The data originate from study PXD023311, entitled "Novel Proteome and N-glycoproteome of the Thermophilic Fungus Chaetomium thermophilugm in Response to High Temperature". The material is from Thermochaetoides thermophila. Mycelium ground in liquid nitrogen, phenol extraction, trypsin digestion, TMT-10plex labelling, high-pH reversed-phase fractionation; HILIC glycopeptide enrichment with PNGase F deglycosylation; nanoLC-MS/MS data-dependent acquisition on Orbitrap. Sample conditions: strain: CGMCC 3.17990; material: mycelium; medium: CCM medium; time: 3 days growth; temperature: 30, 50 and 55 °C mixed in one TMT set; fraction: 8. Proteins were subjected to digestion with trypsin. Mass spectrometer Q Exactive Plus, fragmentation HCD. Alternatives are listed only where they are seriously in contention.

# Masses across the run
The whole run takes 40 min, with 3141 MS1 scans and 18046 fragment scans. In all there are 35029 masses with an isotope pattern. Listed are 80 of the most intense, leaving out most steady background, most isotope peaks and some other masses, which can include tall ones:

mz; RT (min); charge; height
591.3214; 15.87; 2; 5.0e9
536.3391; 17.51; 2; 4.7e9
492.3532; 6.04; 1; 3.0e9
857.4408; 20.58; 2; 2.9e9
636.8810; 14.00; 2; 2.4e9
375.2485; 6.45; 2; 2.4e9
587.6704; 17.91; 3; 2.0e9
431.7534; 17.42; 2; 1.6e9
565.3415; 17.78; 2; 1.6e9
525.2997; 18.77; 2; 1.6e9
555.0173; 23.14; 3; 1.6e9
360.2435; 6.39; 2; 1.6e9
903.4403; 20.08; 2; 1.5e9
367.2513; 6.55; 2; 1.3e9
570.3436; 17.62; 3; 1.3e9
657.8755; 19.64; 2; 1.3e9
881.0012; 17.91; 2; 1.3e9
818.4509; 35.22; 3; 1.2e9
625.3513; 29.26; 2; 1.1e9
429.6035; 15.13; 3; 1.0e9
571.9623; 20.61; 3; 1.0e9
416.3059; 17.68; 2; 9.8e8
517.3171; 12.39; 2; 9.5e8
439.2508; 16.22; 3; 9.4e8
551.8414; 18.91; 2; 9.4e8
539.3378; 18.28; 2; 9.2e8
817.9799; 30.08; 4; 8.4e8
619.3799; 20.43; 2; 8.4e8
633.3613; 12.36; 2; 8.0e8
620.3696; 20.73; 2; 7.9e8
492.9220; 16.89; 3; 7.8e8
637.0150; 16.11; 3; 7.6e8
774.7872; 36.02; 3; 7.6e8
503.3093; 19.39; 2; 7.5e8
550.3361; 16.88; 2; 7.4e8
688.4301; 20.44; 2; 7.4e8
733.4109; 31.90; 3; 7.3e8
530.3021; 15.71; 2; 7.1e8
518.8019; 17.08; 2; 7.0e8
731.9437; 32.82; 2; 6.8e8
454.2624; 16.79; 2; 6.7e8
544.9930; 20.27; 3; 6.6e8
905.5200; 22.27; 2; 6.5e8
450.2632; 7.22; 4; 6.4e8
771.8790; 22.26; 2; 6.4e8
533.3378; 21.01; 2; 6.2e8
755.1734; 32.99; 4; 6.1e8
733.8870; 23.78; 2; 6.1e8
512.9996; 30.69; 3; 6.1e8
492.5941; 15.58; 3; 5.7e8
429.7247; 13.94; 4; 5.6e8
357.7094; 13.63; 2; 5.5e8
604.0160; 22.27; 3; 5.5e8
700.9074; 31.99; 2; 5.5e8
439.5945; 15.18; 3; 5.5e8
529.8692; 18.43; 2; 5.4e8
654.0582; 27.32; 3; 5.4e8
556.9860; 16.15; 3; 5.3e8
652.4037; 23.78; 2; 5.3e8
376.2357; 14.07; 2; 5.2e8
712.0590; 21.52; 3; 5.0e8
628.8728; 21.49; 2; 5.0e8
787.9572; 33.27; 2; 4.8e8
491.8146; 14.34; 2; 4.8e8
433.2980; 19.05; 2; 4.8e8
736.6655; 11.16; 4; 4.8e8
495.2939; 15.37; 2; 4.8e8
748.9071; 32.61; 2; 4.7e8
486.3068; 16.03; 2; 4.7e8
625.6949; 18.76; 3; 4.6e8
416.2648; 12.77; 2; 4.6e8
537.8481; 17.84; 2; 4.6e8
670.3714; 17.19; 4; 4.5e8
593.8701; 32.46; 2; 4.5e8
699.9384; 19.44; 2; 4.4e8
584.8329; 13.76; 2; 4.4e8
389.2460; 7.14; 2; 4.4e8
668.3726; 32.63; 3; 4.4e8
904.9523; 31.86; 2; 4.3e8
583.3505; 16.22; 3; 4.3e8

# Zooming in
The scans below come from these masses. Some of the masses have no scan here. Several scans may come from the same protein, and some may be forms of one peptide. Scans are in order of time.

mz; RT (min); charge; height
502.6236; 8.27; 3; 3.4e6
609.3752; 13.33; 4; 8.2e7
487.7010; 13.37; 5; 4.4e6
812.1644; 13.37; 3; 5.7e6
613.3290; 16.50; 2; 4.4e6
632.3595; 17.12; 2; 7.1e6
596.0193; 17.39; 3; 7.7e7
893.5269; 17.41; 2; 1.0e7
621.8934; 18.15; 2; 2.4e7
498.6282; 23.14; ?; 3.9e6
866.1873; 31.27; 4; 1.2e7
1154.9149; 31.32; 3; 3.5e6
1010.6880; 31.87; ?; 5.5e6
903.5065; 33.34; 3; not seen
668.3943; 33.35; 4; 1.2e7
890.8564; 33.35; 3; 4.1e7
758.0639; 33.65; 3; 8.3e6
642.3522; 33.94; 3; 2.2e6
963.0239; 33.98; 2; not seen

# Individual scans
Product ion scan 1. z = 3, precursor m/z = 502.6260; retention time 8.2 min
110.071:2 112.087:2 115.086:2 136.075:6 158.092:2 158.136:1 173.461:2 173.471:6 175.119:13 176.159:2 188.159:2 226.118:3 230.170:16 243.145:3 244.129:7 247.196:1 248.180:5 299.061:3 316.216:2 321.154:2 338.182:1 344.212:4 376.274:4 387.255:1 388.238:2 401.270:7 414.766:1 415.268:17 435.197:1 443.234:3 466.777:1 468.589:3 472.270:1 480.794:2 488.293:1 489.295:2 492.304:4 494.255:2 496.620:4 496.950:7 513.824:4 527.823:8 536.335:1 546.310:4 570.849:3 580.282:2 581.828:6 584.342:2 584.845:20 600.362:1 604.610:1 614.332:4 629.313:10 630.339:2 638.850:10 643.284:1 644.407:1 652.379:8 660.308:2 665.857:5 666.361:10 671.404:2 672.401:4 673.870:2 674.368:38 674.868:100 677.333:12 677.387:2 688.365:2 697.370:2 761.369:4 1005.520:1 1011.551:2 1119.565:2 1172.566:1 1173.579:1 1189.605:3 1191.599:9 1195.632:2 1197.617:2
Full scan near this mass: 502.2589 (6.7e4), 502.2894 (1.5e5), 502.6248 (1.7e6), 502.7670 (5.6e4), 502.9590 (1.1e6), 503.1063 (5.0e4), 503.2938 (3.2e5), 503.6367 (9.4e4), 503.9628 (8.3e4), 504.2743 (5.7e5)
Peptide: (tmt)-NAGK(tmt)PGANYR (0.90)
Protein: RRM domain-containing protein (CTHT_0062490, G0SE55, Chaetomium thermophilum)
Assigned peaks:
* 584.845 = b8 2+
* 415.268 = b4 2+
* 230.170 = tag ion
* 175.119 = y1
* 677.333 = y6
* 527.823 = b7 2+
* 496.950 = p-NH3 3+
* 581.828 = y9 2+
* 136.075 = immonium Y
* 492.304 = b6 2+
* 546.310 = y8 2+
* 344.212 = b1
* 496.620 = p-H2O 3+
* 226.118 = int PGA
* 158.092 = y1-NH3
* 321.154 = y2-NH3
* 580.282 = y5
* 660.308 = y6-NH3
* 316.216 = a1
* 112.087 = immonium R-NH3
* 472.270 = b3
* 387.255 = a2
* 435.197 = y3-NH3
* 338.182 = y2

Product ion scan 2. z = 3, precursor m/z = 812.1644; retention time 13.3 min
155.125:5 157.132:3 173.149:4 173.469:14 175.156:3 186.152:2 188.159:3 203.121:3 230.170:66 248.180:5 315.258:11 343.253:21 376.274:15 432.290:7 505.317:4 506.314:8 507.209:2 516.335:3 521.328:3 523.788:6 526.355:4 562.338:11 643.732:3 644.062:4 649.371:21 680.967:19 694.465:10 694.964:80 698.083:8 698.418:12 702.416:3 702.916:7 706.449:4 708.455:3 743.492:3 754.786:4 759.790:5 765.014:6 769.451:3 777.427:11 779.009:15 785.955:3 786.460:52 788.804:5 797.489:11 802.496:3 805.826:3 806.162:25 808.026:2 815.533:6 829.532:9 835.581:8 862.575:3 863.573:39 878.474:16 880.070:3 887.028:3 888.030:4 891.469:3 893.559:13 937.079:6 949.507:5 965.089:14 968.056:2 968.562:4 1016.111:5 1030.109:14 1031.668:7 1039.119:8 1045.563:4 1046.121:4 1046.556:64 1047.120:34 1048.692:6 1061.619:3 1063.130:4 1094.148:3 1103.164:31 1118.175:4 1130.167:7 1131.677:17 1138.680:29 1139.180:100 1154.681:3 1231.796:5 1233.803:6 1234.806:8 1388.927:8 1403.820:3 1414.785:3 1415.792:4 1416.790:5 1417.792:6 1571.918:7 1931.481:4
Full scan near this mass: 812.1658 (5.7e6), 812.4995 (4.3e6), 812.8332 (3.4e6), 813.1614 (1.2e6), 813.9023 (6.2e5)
Peptide: (tmt)-IYK(tmt)PAK(tmt)PATQSGEK(tmt) (0.99)
Protein: NADH dehydrogenase [ubiquinone] iron-sulfur protein 4, mitochondrial (CTHT_0039340, G0S3Y7, Chaetomium thermophilum)
Assigned peaks:
* 694.964 = b6 2+
* 230.170 = tag ion
* 1046.556 = y8
* 786.460 = y11 2+
* 863.573 = b3
* 806.162 = p-H2O 3+
* 343.253 = b1
* 649.371 = y4
* 878.474 = y6
* 779.009 = b8 2+
* 376.274 = y1
* 965.089 = y12 2+
* 1030.109 = b13 2+
* 893.559 = b10 2+
* 698.418 = y13 3+ iso1
* 777.427 = y5
* 315.258 = a1
* 562.338 = y3
* 829.532 = b9 2+
* 698.083 = y13 3+
* 506.314 = b2
* 835.581 = a3
* 1388.927 = b6
* 432.290 = b3 2+
* 1571.918 = y11
* 1031.668 = b5
* 937.079 = b11 2+
* 523.788 = y8 2+
* 949.507 = y7
* 644.062 = y12 3+ iso1
* 526.355 = int K(tmt)PA
* 505.317 = y2
* 521.328 = int YK(tmt)
* 702.416 = y9 2+
* 643.732 = y12 3+
* 516.335 = b5 2+
* 743.492 = b7 2+
* 1403.820 = y9

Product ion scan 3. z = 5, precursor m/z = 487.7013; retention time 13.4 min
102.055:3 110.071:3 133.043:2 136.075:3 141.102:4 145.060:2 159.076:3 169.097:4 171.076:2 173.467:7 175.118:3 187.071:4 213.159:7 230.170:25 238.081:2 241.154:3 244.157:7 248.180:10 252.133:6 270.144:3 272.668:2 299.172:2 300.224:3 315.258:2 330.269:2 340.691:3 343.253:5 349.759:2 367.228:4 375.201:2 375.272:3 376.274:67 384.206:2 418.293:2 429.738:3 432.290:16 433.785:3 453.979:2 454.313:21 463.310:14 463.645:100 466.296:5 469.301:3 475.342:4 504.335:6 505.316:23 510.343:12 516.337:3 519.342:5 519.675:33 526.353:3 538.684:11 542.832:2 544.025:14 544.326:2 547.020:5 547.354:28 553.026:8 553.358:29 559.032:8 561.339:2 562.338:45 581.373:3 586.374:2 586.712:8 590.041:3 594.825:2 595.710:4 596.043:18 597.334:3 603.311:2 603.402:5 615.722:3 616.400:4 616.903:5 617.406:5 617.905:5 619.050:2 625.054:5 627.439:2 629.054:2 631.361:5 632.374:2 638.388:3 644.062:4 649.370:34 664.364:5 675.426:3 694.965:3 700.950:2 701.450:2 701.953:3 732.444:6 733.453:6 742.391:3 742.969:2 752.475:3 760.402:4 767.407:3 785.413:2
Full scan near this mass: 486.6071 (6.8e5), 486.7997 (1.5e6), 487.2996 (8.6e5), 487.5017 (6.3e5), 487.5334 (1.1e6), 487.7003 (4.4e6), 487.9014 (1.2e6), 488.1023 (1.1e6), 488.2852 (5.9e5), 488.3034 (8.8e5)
Same neutral mass as scan 2, at another charge and at about the same time. Shared peaks include that scan's b1, b3 2+, b5 2+, b6 2+, y1, y2, y3 and y4.
Peptide: (tmt)-IYK(tmt)PAK(tmt)PATQSGEK(tmt) (0.99)
Protein: NADH dehydrogenase [ubiquinone] iron-sulfur protein 4, mitochondrial (CTHT_0039340, G0S3Y7, Chaetomium thermophilum)
Assigned peaks:
* 463.645 = b6 3+
* 376.274 = y1
* 562.338 = y3
* 649.370 = y4
* 519.675 = b8 3+
* 553.358 = b9 3+
* 230.170 = tag ion
* 505.316 = y2
* 596.043 = b10 3+
* 432.290 = b3 2+
* 244.157 = y2-H2O 2+
* 252.133 = int PAT-H2O
* 625.054 = b11 3+
* 631.361 = y4-H2O
* 343.253 = b1
* 169.097 = int PA
* 760.402 = y5-NH3
* 644.062 = b12 3+
* 187.071 = int GE
* 141.102 = int PA-CO
* 526.353 = int K(tmt)PA
* 136.075 = immonium Y
* 159.076 = int GE-CO
* 516.337 = b5 2+
* 102.055 = immonium E
* 694.965 = b6 2+
* 270.144 = int PAT
* 544.326 = y3-H2O
* 272.668 = y3-H2O 2+
* 145.060 = int SG
* 315.258 = a1

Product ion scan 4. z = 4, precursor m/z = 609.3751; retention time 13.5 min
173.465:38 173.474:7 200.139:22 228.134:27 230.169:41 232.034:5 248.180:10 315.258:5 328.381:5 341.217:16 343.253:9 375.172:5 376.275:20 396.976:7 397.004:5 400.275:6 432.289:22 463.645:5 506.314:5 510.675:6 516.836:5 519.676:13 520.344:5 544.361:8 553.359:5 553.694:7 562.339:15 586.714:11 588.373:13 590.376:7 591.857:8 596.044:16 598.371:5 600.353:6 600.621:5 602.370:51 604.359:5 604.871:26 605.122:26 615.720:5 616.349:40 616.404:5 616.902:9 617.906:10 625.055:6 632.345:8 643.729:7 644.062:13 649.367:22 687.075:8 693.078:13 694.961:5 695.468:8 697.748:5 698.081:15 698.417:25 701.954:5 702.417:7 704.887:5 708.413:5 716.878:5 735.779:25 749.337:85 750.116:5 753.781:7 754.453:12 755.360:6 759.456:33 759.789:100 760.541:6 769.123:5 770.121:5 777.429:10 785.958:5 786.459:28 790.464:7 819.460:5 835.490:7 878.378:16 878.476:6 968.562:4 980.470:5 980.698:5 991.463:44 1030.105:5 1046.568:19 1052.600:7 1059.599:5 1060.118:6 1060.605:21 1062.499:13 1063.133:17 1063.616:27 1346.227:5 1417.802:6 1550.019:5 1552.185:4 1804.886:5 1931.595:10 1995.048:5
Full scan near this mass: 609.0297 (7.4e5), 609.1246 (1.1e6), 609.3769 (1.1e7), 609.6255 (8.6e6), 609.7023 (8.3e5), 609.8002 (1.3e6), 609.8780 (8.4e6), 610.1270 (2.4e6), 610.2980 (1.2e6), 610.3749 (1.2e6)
The same neutral mass as scan 2, in a different charge state and at about the same time. Recurring here: that scan's y4, y5, y6, y8, y9 2+, y11 2+, y12 3+ and y13 3+.
Peptide: (tmt)-IYK(tmt)PAK(tmt)PATQSGEK(tmt) (0.99)
Protein: NADH dehydrogenase [ubiquinone] iron-sulfur protein 4, mitochondrial (CTHT_0039340, G0S3Y7, Chaetomium thermophilum)
Assigned peaks:
* 230.169 = tag ion
* 786.459 = y11 2+
* 605.122 = p-NH3 4+
* 604.871 = p-H2O 4+
* 698.417 = y13 3+ iso1
* 649.367 = y4
* 432.289 = b3 2+
* 376.275 = y1
* 1046.568 = y8
* 596.044 = b10 3+
* 562.339 = y3
* 698.081 = y13 3+
* 644.062 = b12 3+
* 519.676 = b8 3+
* 777.429 = y5
* 343.253 = b1
* 687.075 = b13 3+
* 632.345 = y4-NH3
* 553.694 = b9 3+ iso1
* 702.417 = y9 2+
* 643.729 = y12 3+
* 878.476 = y6
* 625.055 = b11 3+
* 1030.105 = b13 2+
* 463.645 = b6 3+
* 694.961 = b6 2+
* 315.258 = a1
* 506.314 = b2
* 553.359 = b9 3+

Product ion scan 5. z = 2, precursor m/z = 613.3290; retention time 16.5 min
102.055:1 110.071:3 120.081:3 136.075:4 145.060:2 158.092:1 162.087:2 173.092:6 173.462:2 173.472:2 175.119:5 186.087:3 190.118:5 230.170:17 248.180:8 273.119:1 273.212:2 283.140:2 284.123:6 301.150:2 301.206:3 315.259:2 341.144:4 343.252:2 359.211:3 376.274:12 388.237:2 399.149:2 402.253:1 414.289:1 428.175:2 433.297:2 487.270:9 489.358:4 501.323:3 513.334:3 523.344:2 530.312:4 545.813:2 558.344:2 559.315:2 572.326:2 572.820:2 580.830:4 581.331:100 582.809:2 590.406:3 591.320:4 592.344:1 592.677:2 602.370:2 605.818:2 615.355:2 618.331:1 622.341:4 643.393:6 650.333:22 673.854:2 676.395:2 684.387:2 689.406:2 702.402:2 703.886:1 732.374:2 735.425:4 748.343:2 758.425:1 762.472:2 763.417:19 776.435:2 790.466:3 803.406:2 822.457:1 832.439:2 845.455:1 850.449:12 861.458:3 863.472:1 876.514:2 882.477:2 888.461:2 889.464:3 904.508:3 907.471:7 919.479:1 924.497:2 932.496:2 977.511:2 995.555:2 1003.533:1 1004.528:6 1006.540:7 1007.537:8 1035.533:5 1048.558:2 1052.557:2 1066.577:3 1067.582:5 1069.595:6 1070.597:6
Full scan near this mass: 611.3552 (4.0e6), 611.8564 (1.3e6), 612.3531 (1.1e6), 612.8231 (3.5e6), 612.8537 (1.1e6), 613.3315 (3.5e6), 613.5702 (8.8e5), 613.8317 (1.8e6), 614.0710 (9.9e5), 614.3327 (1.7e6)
Peptide: (tmt)-ATQIFNM(ox)R (0.90)
Protein: G domain-containing protein (CTHT_0071850, G0SFR6, Chaetomium thermophilum)
Assigned peaks:
* 581.331 = p-CH4SO 2+
* 230.170 = tag ion
* 643.393 = b4
* 175.119 = y1
* 530.312 = b3
* 904.508 = b6
* 861.458 = y7-CH4SO
* 301.206 = b1
* 790.466 = b5
* 120.081 = immonium F
* 876.514 = a6
* 762.472 = a5
* 273.212 = a1
* 402.253 = b2
* 158.092 = y1-NH3
Looks chimeric with: (tmt)-AIGSGSEGAQAELQNEYHK(tmt) [z=4] - y1 376.274, b2 414.289, y2 513.334, b4 558.344, y3 676.395, b8 888.461, y5 919.479

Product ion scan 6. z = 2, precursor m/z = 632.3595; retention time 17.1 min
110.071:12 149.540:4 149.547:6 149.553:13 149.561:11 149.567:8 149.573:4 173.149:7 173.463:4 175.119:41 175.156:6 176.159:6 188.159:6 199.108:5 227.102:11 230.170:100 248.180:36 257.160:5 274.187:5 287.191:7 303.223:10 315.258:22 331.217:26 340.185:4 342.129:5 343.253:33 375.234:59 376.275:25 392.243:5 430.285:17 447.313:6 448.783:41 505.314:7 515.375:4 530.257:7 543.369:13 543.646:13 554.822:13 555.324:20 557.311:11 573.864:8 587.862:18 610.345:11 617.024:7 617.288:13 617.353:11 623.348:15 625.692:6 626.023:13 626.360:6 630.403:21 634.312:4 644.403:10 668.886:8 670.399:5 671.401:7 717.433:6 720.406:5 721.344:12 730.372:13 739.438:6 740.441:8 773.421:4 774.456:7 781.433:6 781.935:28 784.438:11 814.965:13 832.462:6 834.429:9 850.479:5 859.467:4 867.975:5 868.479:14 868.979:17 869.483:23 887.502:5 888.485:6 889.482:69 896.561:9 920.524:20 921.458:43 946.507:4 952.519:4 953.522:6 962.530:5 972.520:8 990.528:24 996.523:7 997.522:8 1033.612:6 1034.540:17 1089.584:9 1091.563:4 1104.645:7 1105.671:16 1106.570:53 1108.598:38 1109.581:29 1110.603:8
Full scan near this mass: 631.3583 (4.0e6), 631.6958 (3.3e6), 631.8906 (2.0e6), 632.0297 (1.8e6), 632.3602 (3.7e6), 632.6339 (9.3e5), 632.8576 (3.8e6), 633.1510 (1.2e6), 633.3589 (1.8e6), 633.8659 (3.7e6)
Peptide: (tmt)-LSLSSGDTVR (0.99)
Protein: Rab proteins geranylgeranyltransferase (CTHT_0014290, G0S1P0, Chaetomium thermophilum)
Assigned peaks:
* 230.170 = tag ion
* 889.482 = b7
* 375.234 = y3
* 921.458 = y9
* 175.119 = y1
* 343.253 = b1
* 990.528 = b8
* 315.258 = a1
* 630.403 = b4
* 430.285 = b2
* 623.348 = p-H2O 2+
* 543.369 = b3
* 617.288 = y6-NH3
* 721.344 = y7
* 834.429 = y8
* 972.520 = b8-H2O
* 774.456 = b6
* 530.257 = y5-NH3
* 717.433 = b5
* 257.160 = y2-NH3
* 274.187 = y2
* 962.530 = a8
* 634.312 = y6
* 515.375 = a3

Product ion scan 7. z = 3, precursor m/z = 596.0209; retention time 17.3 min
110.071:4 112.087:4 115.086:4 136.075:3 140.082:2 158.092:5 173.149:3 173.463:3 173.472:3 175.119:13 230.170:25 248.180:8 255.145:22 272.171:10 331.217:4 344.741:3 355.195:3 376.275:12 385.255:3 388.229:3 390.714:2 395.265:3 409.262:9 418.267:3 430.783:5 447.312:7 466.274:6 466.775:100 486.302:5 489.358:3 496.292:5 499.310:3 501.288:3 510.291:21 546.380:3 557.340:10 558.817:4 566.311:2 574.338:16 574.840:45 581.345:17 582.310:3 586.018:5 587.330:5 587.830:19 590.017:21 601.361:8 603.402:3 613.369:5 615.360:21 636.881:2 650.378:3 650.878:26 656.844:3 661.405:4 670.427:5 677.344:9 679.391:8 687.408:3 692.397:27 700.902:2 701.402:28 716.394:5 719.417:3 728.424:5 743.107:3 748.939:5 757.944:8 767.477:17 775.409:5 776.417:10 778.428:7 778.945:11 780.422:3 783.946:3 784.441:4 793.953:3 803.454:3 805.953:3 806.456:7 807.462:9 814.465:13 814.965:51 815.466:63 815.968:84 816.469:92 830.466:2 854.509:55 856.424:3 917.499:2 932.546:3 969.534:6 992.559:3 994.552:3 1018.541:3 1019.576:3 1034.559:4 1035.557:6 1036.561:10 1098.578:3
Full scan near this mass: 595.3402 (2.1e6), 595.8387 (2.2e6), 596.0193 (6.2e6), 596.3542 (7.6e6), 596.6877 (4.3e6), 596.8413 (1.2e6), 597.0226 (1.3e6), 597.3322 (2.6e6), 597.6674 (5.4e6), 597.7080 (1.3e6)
Peptide: (tmt)-TK(tmt)EDSPLATLPR (0.99)
Protein: NADH dehydrogenase [ubiquinone] iron-sulfur protein 4, mitochondrial (CTHT_0039340, G0S3Y7, Chaetomium thermophilum)
Assigned peaks:
* 466.775 = b4 2+
* 854.509 = y8
* 701.402 = b9 2+
* 692.397 = b9-H2O 2+
* 650.878 = b8 2+
* 230.170 = tag ion
* 255.145 = y2-NH3
* 615.360 = b7 2+
* 510.291 = b5 2+
* 590.017 = p-H2O 3+
* 767.477 = y7
* 175.119 = y1
* 557.340 = y5
* 272.171 = y2
* 409.262 = b3 2+
* 757.944 = b10 2+
* 969.534 = y9
* 728.424 = y11 2+
* 748.939 = b10-H2O 2+
* 670.427 = y6
* 158.092 = y1-NH3
* 486.302 = y4
* 558.817 = b6 2+
* 331.217 = b1
* 112.087 = immonium R-NH3
* 719.417 = y11-H2O 2+
* 501.288 = b5-H2O 2+
* 1098.578 = y10
* 1019.576 = b5
* 932.546 = b4
* 344.741 = b2 2+
* 385.255 = y3

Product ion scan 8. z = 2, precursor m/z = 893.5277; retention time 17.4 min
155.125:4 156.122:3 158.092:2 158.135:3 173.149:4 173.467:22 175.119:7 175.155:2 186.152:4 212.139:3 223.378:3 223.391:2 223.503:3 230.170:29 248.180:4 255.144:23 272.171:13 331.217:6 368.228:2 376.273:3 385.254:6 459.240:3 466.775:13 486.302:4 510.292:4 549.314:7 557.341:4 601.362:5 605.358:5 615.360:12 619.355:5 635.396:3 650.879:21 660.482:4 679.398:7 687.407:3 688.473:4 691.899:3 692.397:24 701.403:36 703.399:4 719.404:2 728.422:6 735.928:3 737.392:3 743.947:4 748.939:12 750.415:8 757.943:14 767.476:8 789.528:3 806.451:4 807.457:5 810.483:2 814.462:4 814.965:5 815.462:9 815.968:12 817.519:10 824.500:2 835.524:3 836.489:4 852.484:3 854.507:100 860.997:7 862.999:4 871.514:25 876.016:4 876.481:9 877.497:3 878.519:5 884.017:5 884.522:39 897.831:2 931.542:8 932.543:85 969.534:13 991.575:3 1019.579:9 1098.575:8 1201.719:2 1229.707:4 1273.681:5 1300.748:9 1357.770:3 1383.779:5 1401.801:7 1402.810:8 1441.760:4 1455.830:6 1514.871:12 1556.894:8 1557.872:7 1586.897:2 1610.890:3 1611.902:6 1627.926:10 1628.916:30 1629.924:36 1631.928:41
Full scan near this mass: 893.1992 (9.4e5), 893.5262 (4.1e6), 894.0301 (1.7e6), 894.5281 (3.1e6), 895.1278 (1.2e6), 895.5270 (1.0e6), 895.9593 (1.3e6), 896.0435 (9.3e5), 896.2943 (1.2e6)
The same neutral mass as scan 7, in a different charge state and at about the same time. Shared peaks include scan 7's y3, y4, y5, y7, y8, y9, y10 and y11 2+.
Peptide: (tmt)-TK(tmt)EDSPLATLPR (0.99)
Protein: NADH dehydrogenase [ubiquinone] iron-sulfur protein 4, mitochondrial (CTHT_0039340, G0S3Y7, Chaetomium thermophilum)
Assigned peaks:
* 854.507 = y8
* 932.543 = b4
* 884.522 = p-H2O 2+
* 701.403 = b9 2+
* 230.170 = tag ion
* 692.397 = b9-H2O 2+
* 255.144 = y2-NH3
* 650.879 = b8 2+
* 757.943 = b10 2+
* 272.171 = y2
* 969.534 = y9
* 615.360 = b7 2+
* 748.939 = b10-H2O 2+
* 1514.871 = b10
* 817.519 = b3
* 1019.579 = b5
* 1300.748 = b8
* 767.476 = y7
* 1402.810 = b9 iso1
* 1098.575 = y10
* 1401.801 = b9
* 175.119 = y1
* 1455.830 = y11
* 728.422 = y11 2+
* 331.217 = b1
* 385.254 = y3
* 1383.779 = b9-H2O
* 688.473 = b2
* 836.489 = y8-H2O
* 486.302 = y4
* 1229.707 = b7
* 660.482 = a2
* 557.341 = y5
* 991.575 = a5
* 789.528 = a3
* 1201.719 = a7
* 158.092 = y1-NH3
* 368.228 = y3-NH3

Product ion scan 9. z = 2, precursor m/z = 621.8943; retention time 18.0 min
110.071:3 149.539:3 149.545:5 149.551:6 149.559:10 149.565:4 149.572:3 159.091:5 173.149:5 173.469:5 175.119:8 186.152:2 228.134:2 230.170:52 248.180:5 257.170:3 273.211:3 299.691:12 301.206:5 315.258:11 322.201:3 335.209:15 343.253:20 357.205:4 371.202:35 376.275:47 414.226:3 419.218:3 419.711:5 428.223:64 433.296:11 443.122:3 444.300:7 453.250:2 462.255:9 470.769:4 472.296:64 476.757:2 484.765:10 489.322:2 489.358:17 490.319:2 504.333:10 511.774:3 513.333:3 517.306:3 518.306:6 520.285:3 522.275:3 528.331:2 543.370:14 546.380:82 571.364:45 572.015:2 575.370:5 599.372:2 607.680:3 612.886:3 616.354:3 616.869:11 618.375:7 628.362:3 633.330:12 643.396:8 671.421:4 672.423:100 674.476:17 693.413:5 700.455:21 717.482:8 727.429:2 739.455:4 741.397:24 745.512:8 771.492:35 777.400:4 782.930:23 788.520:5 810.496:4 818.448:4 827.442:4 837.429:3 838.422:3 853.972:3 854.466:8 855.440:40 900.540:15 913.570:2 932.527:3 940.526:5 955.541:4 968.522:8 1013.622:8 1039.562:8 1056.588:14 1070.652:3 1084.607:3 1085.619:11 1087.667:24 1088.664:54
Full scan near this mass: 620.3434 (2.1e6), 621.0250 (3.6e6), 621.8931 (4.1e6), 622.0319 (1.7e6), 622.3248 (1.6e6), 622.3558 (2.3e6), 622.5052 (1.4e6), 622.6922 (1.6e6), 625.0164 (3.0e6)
Peptide: (tmt)-LEVPAAGK(tmt) (0.99)
Protein: Uncharacterized protein (CTHT_0050330, G0SD06, Chaetomium thermophilum)
Assigned peaks:
* 672.423 = y5
* 472.296 = b2
* 230.170 = tag ion
* 376.275 = y1
* 571.364 = b3
* 771.492 = y6
* 343.253 = b1
* 900.540 = y7
* 543.370 = a3
* 433.296 = y2
* 315.258 = a1
* 504.333 = y3
* 444.300 = a2
* 575.370 = y4
* 810.496 = b6
* 739.455 = b5
* 612.886 = p-H2O 2+
Looks chimeric with: (tmt)-LGQAQEVLR [z=2] - y1 175.119, b3 528.331, b4 599.372, b5 727.429, b7 955.541

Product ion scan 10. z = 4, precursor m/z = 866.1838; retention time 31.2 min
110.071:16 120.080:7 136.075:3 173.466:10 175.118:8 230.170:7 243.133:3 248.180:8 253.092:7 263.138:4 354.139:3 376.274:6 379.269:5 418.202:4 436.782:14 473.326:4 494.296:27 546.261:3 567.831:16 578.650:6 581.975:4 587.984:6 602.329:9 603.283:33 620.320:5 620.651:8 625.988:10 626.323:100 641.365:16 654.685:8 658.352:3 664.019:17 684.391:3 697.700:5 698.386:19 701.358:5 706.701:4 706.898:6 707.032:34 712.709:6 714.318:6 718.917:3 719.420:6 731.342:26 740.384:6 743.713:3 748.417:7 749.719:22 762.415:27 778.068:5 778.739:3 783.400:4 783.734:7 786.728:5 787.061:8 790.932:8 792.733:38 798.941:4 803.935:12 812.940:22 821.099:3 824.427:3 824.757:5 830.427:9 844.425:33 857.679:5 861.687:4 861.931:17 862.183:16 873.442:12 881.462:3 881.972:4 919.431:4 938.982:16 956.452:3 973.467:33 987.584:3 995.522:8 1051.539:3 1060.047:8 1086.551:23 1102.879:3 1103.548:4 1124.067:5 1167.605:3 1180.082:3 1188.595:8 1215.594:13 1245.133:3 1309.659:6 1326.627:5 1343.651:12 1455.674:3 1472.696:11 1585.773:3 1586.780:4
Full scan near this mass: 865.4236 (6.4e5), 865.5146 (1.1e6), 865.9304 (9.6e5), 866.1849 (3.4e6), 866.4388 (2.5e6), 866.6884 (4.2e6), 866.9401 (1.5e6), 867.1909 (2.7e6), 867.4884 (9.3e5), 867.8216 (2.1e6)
Peptide: (tmt)-K(tmt)AVDDFFNQTHDIEQELELQGQNER (0.99)
Protein: G domain-containing protein (CTHT_0071850, G0SFR6, Chaetomium thermophilum)
Assigned peaks:
* 626.323 = b12 3+
* 792.733 = b16 3+
* 707.032 = b14 3+
* 973.467 = y8
* 844.425 = y7
* 603.283 = y5
* 762.415 = b9 2+
* 494.296 = b5 2+
* 731.342 = y6
* 1086.551 = y9
* 812.940 = b10 2+
* 749.719 = b15 3+
* 698.386 = b8 2+
* 664.019 = b13 3+
* 861.931 = p-NH3 4+
* 938.982 = b12 2+
* 110.071 = immonium H
* 862.183 = p-NH3 4+ iso1
* 641.365 = b7 2+
* 567.831 = b6 2+
* 436.782 = b4 2+
* 1215.594 = y10
* 803.935 = b10-H2O 2+
* 1343.651 = y11
* 873.442 = b18 3+
* 1472.696 = y12
* 830.427 = b17 3+
* 175.118 = y1
* 1060.047 = b14 2+
* 1188.595 = b16 2+
* 995.522 = b13 2+
* 120.080 = immonium F
* 230.170 = tag ion
* 253.092 = int HD
* 714.318 = y6-NH3
* 587.984 = b11 3+
* 1309.659 = b18 2+
* 1326.627 = y11-NH3
* 379.269 = b3 2+
* 1124.067 = b15 2+
* 919.431 = y15 2+
* 418.202 = y3
* 861.687 = p-H2O 4+
* 1586.780 = y13 iso1
* 1585.773 = y13
* 1051.539 = b14-NH3 2+
* 243.133 = int IE
* 881.462 = b11 2+
* 546.261 = y4
* 1455.674 = y12-NH3
* 987.584 = b5
* 1180.082 = b16-NH3 2+
* 354.139 = int THD
* 1245.133 = b17 2+

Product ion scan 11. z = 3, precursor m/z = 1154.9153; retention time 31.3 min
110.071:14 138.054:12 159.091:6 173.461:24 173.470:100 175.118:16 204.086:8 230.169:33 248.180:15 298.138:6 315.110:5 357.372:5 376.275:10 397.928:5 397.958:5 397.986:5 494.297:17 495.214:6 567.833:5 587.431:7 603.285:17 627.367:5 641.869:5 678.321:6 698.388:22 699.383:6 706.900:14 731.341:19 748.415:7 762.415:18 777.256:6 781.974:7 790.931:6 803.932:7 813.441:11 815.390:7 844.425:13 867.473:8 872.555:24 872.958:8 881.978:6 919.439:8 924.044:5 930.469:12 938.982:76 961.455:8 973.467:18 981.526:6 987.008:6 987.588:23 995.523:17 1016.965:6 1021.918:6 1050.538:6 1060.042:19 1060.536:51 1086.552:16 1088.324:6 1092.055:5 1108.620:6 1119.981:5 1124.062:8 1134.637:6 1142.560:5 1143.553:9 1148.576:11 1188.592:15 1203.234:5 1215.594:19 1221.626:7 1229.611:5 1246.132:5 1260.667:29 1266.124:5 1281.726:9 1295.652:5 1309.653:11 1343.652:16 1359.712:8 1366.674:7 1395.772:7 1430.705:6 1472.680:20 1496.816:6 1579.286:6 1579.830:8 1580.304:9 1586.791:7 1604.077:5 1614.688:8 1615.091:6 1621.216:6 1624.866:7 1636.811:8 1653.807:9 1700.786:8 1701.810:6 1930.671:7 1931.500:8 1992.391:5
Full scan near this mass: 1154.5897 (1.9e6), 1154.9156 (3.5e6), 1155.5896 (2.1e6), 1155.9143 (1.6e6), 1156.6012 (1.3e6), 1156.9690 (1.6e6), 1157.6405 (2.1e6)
Peptide: (tmt)-K(tmt)AVDDFFNQTHDIEQELELQGQNER at M+1 (0.99)
Protein: G domain-containing protein (CTHT_0071850, G0SFR6, Chaetomium thermophilum)
Assigned peaks:
* 938.982 = b12 2+
* 1060.536 = b14 2+ iso1
* 230.169 = tag ion
* 872.555 = b4
* 987.588 = b5
* 698.388 = b8 2+
* 1472.680 = y12
* 1215.594 = y10
* 1060.042 = b14 2+
* 731.341 = y6
* 762.415 = b9 2+
* 973.467 = y8
* 494.297 = b5 2+
* 995.523 = b13 2+
* 603.285 = y5
* 1086.552 = y9
* 1343.652 = y11
* 175.118 = y1
* 1188.592 = b16 2+
* 110.071 = immonium H
* 844.425 = y7
* 930.469 = b12-NH3 2+
* 1309.653 = b18 2+
* 1148.576 = p-H2O 3+
* 1281.726 = b7
* 961.455 = y16-NH3 2+
* 1700.786 = y14
* 872.958 = b11-NH3 2+
* 919.439 = y15 2+
* 1124.062 = b15 2+
* 1395.772 = b8
* 587.431 = b1
* 1624.866 = b10
* 803.932 = b10-H2O 2+
* 987.008 = b13-NH3 2+
* 1134.637 = b6
* 567.833 = b6 2+

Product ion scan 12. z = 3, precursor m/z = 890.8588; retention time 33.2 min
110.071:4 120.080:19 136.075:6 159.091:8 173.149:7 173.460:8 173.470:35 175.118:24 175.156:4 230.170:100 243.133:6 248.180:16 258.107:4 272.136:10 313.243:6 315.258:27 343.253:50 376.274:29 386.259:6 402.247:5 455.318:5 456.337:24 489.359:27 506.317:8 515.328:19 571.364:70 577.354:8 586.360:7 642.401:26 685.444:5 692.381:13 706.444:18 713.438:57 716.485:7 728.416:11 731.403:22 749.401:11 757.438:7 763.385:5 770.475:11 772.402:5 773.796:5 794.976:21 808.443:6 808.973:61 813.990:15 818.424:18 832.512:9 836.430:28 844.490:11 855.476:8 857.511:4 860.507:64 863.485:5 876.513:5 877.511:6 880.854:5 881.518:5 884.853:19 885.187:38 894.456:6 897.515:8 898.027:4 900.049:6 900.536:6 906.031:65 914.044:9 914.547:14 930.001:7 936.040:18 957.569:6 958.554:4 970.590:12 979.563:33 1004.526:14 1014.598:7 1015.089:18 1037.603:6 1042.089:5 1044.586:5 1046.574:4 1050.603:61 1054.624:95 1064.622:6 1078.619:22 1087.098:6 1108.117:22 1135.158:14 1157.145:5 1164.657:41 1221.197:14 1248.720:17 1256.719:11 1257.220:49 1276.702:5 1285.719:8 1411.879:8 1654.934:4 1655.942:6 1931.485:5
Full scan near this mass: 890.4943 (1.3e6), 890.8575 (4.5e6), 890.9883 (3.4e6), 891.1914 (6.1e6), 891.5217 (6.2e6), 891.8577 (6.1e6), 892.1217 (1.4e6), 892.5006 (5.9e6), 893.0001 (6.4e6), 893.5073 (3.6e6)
Peptide: (tmt)-ILDAAFPSSQK(tmt)PLISEILNR (0.99)
Protein: G domain-containing protein (CTHT_0071850, G0SFR6, Chaetomium thermophilum)
Assigned peaks:
* 230.170 = tag ion
* 1054.624 = y9
* 571.364 = b3
* 906.031 = y14 2+
* 860.507 = b6
* 1050.603 = y17 2+
* 808.973 = b11 2+
* 713.438 = b5
* 343.253 = b1
* 1164.657 = y19 2+
* 885.187 = p-NH3 3+
* 979.563 = y15 2+
* 315.258 = a1
* 642.401 = b4
* 175.118 = y1
* 456.337 = b2
* 1108.117 = y18 2+
* 731.403 = y6
* 1078.619 = b16 2+
* 515.328 = y4
* 884.853 = p-H2O 3+
* 120.080 = immonium F
* 1015.089 = y16 2+
* 706.444 = y10 2+
* 1248.720 = b19 2+
* 813.990 = y12 2+
* 914.547 = b13 2+ iso1
* 1135.158 = b17 2+
* 970.590 = b14 2+
* 770.475 = y11 2+
* 844.490 = y7
* 272.136 = y2-NH3
* 832.512 = a6
* 914.044 = b13 2+
* 1411.879 = y10
* 897.515 = y14-NH3 2+
* 757.438 = int PSSQK(tmt)
* 1037.603 = y9-NH3
* 243.133 = int EI
* 402.247 = y3
* 1044.586 = b8
* 455.318 = int K(tmt)P
* 685.444 = a5
* 1042.089 = y17-NH3 2+
* 258.107 = int DAA

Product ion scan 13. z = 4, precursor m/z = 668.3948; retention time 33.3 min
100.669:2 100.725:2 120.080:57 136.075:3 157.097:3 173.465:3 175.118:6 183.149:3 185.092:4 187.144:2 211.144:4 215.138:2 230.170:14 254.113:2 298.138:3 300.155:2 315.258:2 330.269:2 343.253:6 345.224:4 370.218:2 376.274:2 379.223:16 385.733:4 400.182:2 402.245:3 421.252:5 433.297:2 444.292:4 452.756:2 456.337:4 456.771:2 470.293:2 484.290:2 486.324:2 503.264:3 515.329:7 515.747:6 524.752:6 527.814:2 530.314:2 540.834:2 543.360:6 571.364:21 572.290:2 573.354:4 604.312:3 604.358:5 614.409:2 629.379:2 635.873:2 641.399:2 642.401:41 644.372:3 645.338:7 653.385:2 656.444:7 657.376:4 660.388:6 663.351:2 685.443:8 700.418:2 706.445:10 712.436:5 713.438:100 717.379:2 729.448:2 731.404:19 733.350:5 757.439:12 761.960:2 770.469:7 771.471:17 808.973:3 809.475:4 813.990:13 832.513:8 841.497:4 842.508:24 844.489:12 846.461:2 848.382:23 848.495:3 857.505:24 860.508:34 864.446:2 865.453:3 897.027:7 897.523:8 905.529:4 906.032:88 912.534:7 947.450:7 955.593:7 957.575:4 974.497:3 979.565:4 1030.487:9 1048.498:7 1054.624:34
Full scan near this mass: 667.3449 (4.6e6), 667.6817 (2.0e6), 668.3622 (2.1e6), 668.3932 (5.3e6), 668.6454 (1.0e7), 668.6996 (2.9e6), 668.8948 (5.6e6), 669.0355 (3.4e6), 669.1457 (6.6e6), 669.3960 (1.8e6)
Same neutral mass as scan 12, in a different charge state and at about the same time. Shared peaks include that scan's y6, y7, y9, y10 2+, y11 2+, y12 2+, y14 2+ and y15 2+.
Peptide: (tmt)-ILDAAFPSSQK(tmt)PLISEILNR (0.99)
Protein: G domain-containing protein (CTHT_0071850, G0SFR6, Chaetomium thermophilum)
Assigned peaks:
* 713.438 = b5
* 906.032 = y14 2+
* 120.080 = immonium F
* 642.401 = b4
* 1054.624 = y9
* 860.508 = b6
* 857.505 = b12 2+
* 571.364 = b3
* 731.404 = y6
* 230.170 = tag ion
* 813.990 = y12 2+
* 757.439 = int PSSQK(tmt)
* 844.489 = y7
* 706.445 = y10 2+
* 832.513 = a6
* 897.523 = y14-NH3 2+
* 685.443 = a5
* 770.469 = y11 2+
* 515.329 = y4
* 897.027 = y14-H2O 2+
* 175.118 = y1
* 660.388 = int SSQK(tmt)
* 343.253 = b1
* 604.358 = y14 3+
* 573.354 = int SQK(tmt)
* 905.529 = b13-NH3 2+
* 979.565 = y15 2+
* 185.092 = int PS
* 211.144 = int PL
* 809.475 = b11 2+ iso1
* 456.337 = b2
* 808.973 = b11 2+
* 183.149 = int PL-CO
* 157.097 = int PS-CO
* 402.245 = y3
* 848.495 = b12-H2O 2+
* 644.372 = y5
* 486.324 = int QK(tmt)
* 527.814 = y9 2+
* 761.960 = y11-NH3 2+
* 400.182 = int PSSQ
* 653.385 = y15 3+
* 315.258 = a1
* 300.155 = int LDA
* 614.409 = a4
Looks chimeric with: (tmt)-SGETEDVTIADIVVGIR [z=3] - y3 345.224, y4 444.292, b3 503.264, y5 543.360, b4 604.312, y6 656.444, y7 771.471, y8 842.508, b6 848.382, b7 947.450, y9 955.593, b8 1048.498

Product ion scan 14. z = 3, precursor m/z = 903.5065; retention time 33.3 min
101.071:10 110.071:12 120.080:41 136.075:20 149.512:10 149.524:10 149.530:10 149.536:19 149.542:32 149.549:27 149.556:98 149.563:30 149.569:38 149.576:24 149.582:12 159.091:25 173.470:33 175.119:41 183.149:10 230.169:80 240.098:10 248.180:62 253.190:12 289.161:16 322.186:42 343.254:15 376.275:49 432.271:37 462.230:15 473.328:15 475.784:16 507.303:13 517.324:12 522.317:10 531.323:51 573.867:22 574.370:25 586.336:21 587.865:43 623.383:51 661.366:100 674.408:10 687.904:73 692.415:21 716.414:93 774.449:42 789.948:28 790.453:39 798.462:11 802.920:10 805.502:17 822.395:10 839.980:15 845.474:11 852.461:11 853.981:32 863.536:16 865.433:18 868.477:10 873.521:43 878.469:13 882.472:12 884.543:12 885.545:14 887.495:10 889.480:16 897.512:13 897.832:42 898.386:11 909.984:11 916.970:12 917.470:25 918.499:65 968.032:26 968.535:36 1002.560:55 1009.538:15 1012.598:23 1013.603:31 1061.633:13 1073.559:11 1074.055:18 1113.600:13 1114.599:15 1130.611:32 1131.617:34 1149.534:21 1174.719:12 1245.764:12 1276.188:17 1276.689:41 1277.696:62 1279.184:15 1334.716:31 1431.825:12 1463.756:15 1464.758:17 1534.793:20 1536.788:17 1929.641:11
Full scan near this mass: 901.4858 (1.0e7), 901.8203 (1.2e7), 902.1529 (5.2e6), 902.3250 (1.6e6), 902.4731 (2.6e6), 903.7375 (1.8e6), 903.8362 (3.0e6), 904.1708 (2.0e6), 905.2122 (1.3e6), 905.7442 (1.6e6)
Peptide: (tmt)-FK(tmt)EPTIAEGFQEVIPIEFR (0.99)
Protein: Uncharacterized protein (CTHT_0021000, G0S3G9, Chaetomium thermophilum)
Assigned peaks:
* 661.366 = y5
* 716.414 = b9 2+
* 230.169 = tag ion
* 687.904 = b8 2+
* 918.499 = b12 2+
* 1277.696 = y10
* 1002.560 = y8
* 531.323 = b5 2+
* 623.383 = b7 2+
* 587.865 = b6 2+
* 873.521 = y7
* 897.832 = p-NH3 3+
* 322.186 = y2
* 774.449 = y6
* 120.080 = immonium F
* 175.119 = y1
* 790.453 = b10 2+ iso1
* 432.271 = b3 2+
* 968.535 = b13 2+ iso1
* 1131.617 = y9 iso1
* 1130.611 = y9
* 853.981 = b11 2+
* 1334.716 = y11
* 789.948 = b10 2+
* 968.032 = b13 2+
* 1534.793 = y13
* 1464.758 = y12 iso1
* 863.536 = b3
* 1463.756 = y12
* 1114.599 = y9-NH3 iso1
* 1113.600 = y9-NH3
* 1061.633 = b5
* 897.512 = p-H2O 3+
* 1245.764 = b7
* 1431.825 = b9
* 1174.719 = b6
* 909.984 = b12-NH3 2+
* 845.474 = b11-NH3 2+
* 522.317 = b5-H2O 2+
* 101.071 = immonium Q

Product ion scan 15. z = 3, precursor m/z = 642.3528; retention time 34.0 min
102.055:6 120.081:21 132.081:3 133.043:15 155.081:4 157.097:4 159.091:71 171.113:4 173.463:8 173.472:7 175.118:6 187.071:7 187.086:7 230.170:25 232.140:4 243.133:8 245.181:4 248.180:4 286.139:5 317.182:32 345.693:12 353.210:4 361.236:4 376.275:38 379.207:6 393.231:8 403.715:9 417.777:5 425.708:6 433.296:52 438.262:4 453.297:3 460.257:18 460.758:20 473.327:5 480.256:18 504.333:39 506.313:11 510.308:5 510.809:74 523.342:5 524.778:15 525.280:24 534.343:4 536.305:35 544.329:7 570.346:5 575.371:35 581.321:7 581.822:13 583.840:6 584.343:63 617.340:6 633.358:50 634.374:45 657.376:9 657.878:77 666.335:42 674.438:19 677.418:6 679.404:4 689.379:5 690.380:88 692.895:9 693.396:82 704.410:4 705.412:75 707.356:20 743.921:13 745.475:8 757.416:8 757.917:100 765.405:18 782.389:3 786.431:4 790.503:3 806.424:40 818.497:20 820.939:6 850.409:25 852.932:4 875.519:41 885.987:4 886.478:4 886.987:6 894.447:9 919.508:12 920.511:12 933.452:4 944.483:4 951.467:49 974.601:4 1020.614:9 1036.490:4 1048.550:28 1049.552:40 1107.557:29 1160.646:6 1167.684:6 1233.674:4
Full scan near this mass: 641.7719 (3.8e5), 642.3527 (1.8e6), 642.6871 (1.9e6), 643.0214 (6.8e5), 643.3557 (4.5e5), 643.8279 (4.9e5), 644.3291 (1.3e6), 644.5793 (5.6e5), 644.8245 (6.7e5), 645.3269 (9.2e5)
Peptide: (tmt)-YLQAIGVGEVWTFGR (0.99)
Protein: Histidinol-phosphatase (CTHT_0038850, G0S3U1, Chaetomium thermophilum)
Assigned peaks:
* 757.917 = y14-H2O 2+
* 705.412 = b4
* 159.091 = immonium W
* 951.467 = y8
* 634.374 = b3
* 666.335 = y5
* 875.519 = b6
* 1107.557 = y10
* 230.170 = tag ion
* 120.081 = immonium F
* 818.497 = b5
* 765.405 = y6
* 480.256 = y4
* 506.313 = b2
* 894.447 = y7
* 393.231 = b1
* 1160.646 = b9
* 102.055 = immonium E
* 175.118 = y1
* 379.207 = y3
* 677.418 = a4
* 286.139 = int VGE
* 232.140 = y2
* 933.452 = y8-H2O
* 790.503 = a5

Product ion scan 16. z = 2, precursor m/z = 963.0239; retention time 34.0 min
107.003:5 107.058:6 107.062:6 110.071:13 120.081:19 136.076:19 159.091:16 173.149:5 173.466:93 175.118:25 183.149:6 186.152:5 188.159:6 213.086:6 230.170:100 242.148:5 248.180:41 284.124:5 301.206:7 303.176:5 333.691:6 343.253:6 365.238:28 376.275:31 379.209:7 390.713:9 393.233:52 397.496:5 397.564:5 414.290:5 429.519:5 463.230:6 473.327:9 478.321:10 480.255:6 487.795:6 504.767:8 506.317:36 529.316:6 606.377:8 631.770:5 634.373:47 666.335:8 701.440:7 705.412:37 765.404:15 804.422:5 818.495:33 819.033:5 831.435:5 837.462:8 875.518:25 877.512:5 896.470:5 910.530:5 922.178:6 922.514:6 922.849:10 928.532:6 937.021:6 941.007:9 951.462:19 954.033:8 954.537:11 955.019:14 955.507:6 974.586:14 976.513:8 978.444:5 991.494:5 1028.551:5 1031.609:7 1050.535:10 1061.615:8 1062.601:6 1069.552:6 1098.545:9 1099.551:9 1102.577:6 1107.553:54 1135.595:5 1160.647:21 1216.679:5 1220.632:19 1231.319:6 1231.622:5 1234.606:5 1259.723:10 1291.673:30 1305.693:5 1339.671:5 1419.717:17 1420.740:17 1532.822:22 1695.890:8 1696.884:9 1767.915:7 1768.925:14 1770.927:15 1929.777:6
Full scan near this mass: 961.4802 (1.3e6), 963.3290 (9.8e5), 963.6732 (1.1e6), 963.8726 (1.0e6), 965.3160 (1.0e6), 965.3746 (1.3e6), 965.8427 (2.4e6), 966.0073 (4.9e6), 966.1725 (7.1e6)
Same neutral mass as scan 15, in a different charge state and at about the same time. The peaks in common include that scan's b9, y1, y3, y4, y5, y6, y8 and y10.
Peptide: (tmt)-YLQAIGVGEVWTFGR (0.99)
Protein: Histidinol-phosphatase (CTHT_0038850, G0S3U1, Chaetomium thermophilum)
Assigned peaks:
* 230.170 = tag ion
* 1107.553 = y10
* 393.233 = b1
* 634.373 = b3
* 705.412 = b4
* 506.317 = b2
* 818.495 = b5
* 1291.673 = y12
* 365.238 = a1
* 875.518 = b6
* 175.118 = y1
* 1532.822 = y14
* 1160.647 = b9
* 1220.632 = y11
* 951.462 = y8
* 136.076 = immonium Y
* 120.081 = immonium F
* 1419.717 = y13
* 159.091 = immonium W
* 765.404 = y6
* 974.586 = b7
* 478.321 = a2
* 1259.723 = b10
* 1050.535 = y9
* 666.335 = y5
* 606.377 = a3
* 1031.609 = b8
* 379.209 = y3
* 480.255 = y4
* 463.230 = y4-NH3
* 242.148 = int LQ

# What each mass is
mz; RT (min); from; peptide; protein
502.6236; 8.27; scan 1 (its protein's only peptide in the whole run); (tmt)-NAGK(tmt)PGANYR; RRM domain-containing protein (G0SE55) (rests on one peptide)
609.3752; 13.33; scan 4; (tmt)-IYK(tmt)PAK(tmt)PATQSGEK(tmt); NADH dehydrogenase [ubiquinone] iron-sulfur protein 4, mitochondrial (G0S3Y7)
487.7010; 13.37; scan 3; (tmt)-IYK(tmt)PAK(tmt)PATQSGEK(tmt); NADH dehydrogenase [ubiquinone] iron-sulfur protein 4, mitochondrial (G0S3Y7)
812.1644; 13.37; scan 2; (tmt)-IYK(tmt)PAK(tmt)PATQSGEK(tmt); NADH dehydrogenase [ubiquinone] iron-sulfur protein 4, mitochondrial (G0S3Y7)
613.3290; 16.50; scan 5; (tmt)-ATQIFNM(ox)R; G domain-containing protein (G0SFR6)
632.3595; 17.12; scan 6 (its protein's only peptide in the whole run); (tmt)-LSLSSGDTVR; Rab proteins geranylgeranyltransferase (G0S1P0) (rests on one peptide)
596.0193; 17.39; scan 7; (tmt)-TK(tmt)EDSPLATLPR; NADH dehydrogenase [ubiquinone] iron-sulfur protein 4, mitochondrial (G0S3Y7)
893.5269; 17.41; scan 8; (tmt)-TK(tmt)EDSPLATLPR; NADH dehydrogenase [ubiquinone] iron-sulfur protein 4, mitochondrial (G0S3Y7)
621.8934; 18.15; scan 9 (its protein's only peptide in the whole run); (tmt)-LEVPAAGK(tmt); Uncharacterized protein (G0SD06) (rests on one peptide)
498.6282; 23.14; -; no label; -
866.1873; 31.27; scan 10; (tmt)-K(tmt)AVDDFFNQTHDIEQELELQGQNER; G domain-containing protein (G0SFR6)
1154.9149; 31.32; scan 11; (tmt)-K(tmt)AVDDFFNQTHDIEQELELQGQNER at M+1; G domain-containing protein (G0SFR6)
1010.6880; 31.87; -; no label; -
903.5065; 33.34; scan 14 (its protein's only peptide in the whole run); (tmt)-FK(tmt)EPTIAEGFQEVIPIEFR; Uncharacterized protein (G0S3G9) (rests on one peptide)
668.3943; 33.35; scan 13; (tmt)-ILDAAFPSSQK(tmt)PLISEILNR; G domain-containing protein (G0SFR6)
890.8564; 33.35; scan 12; (tmt)-ILDAAFPSSQK(tmt)PLISEILNR; G domain-containing protein (G0SFR6)
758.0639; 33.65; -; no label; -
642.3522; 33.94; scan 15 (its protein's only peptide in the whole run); (tmt)-YLQAIGVGEVWTFGR; Histidinol-phosphatase (G0S3U1) (rests on one peptide)
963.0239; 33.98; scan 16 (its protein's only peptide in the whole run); (tmt)-YLQAIGVGEVWTFGR; Histidinol-phosphatase (G0S3U1) (rests on one peptide)

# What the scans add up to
- Scans 2, 3, 4, 7 and 8: 2 peptides of NADH dehydrogenase [ubiquinone] iron-sulfur protein 4, mitochondrial (CTHT_0039340, G0S3Y7, Chaetomium thermophilum). These scans cover residues 47-58 and 109-122 of its 210 residues.
- Scans 5, 10, 11, 12 and 13: 3 peptides of G domain-containing protein (CTHT_0071850, G0SFR6, Chaetomium thermophilum). These scans cover residues 52-76, 296-303 and 323-342 of its 521 residues.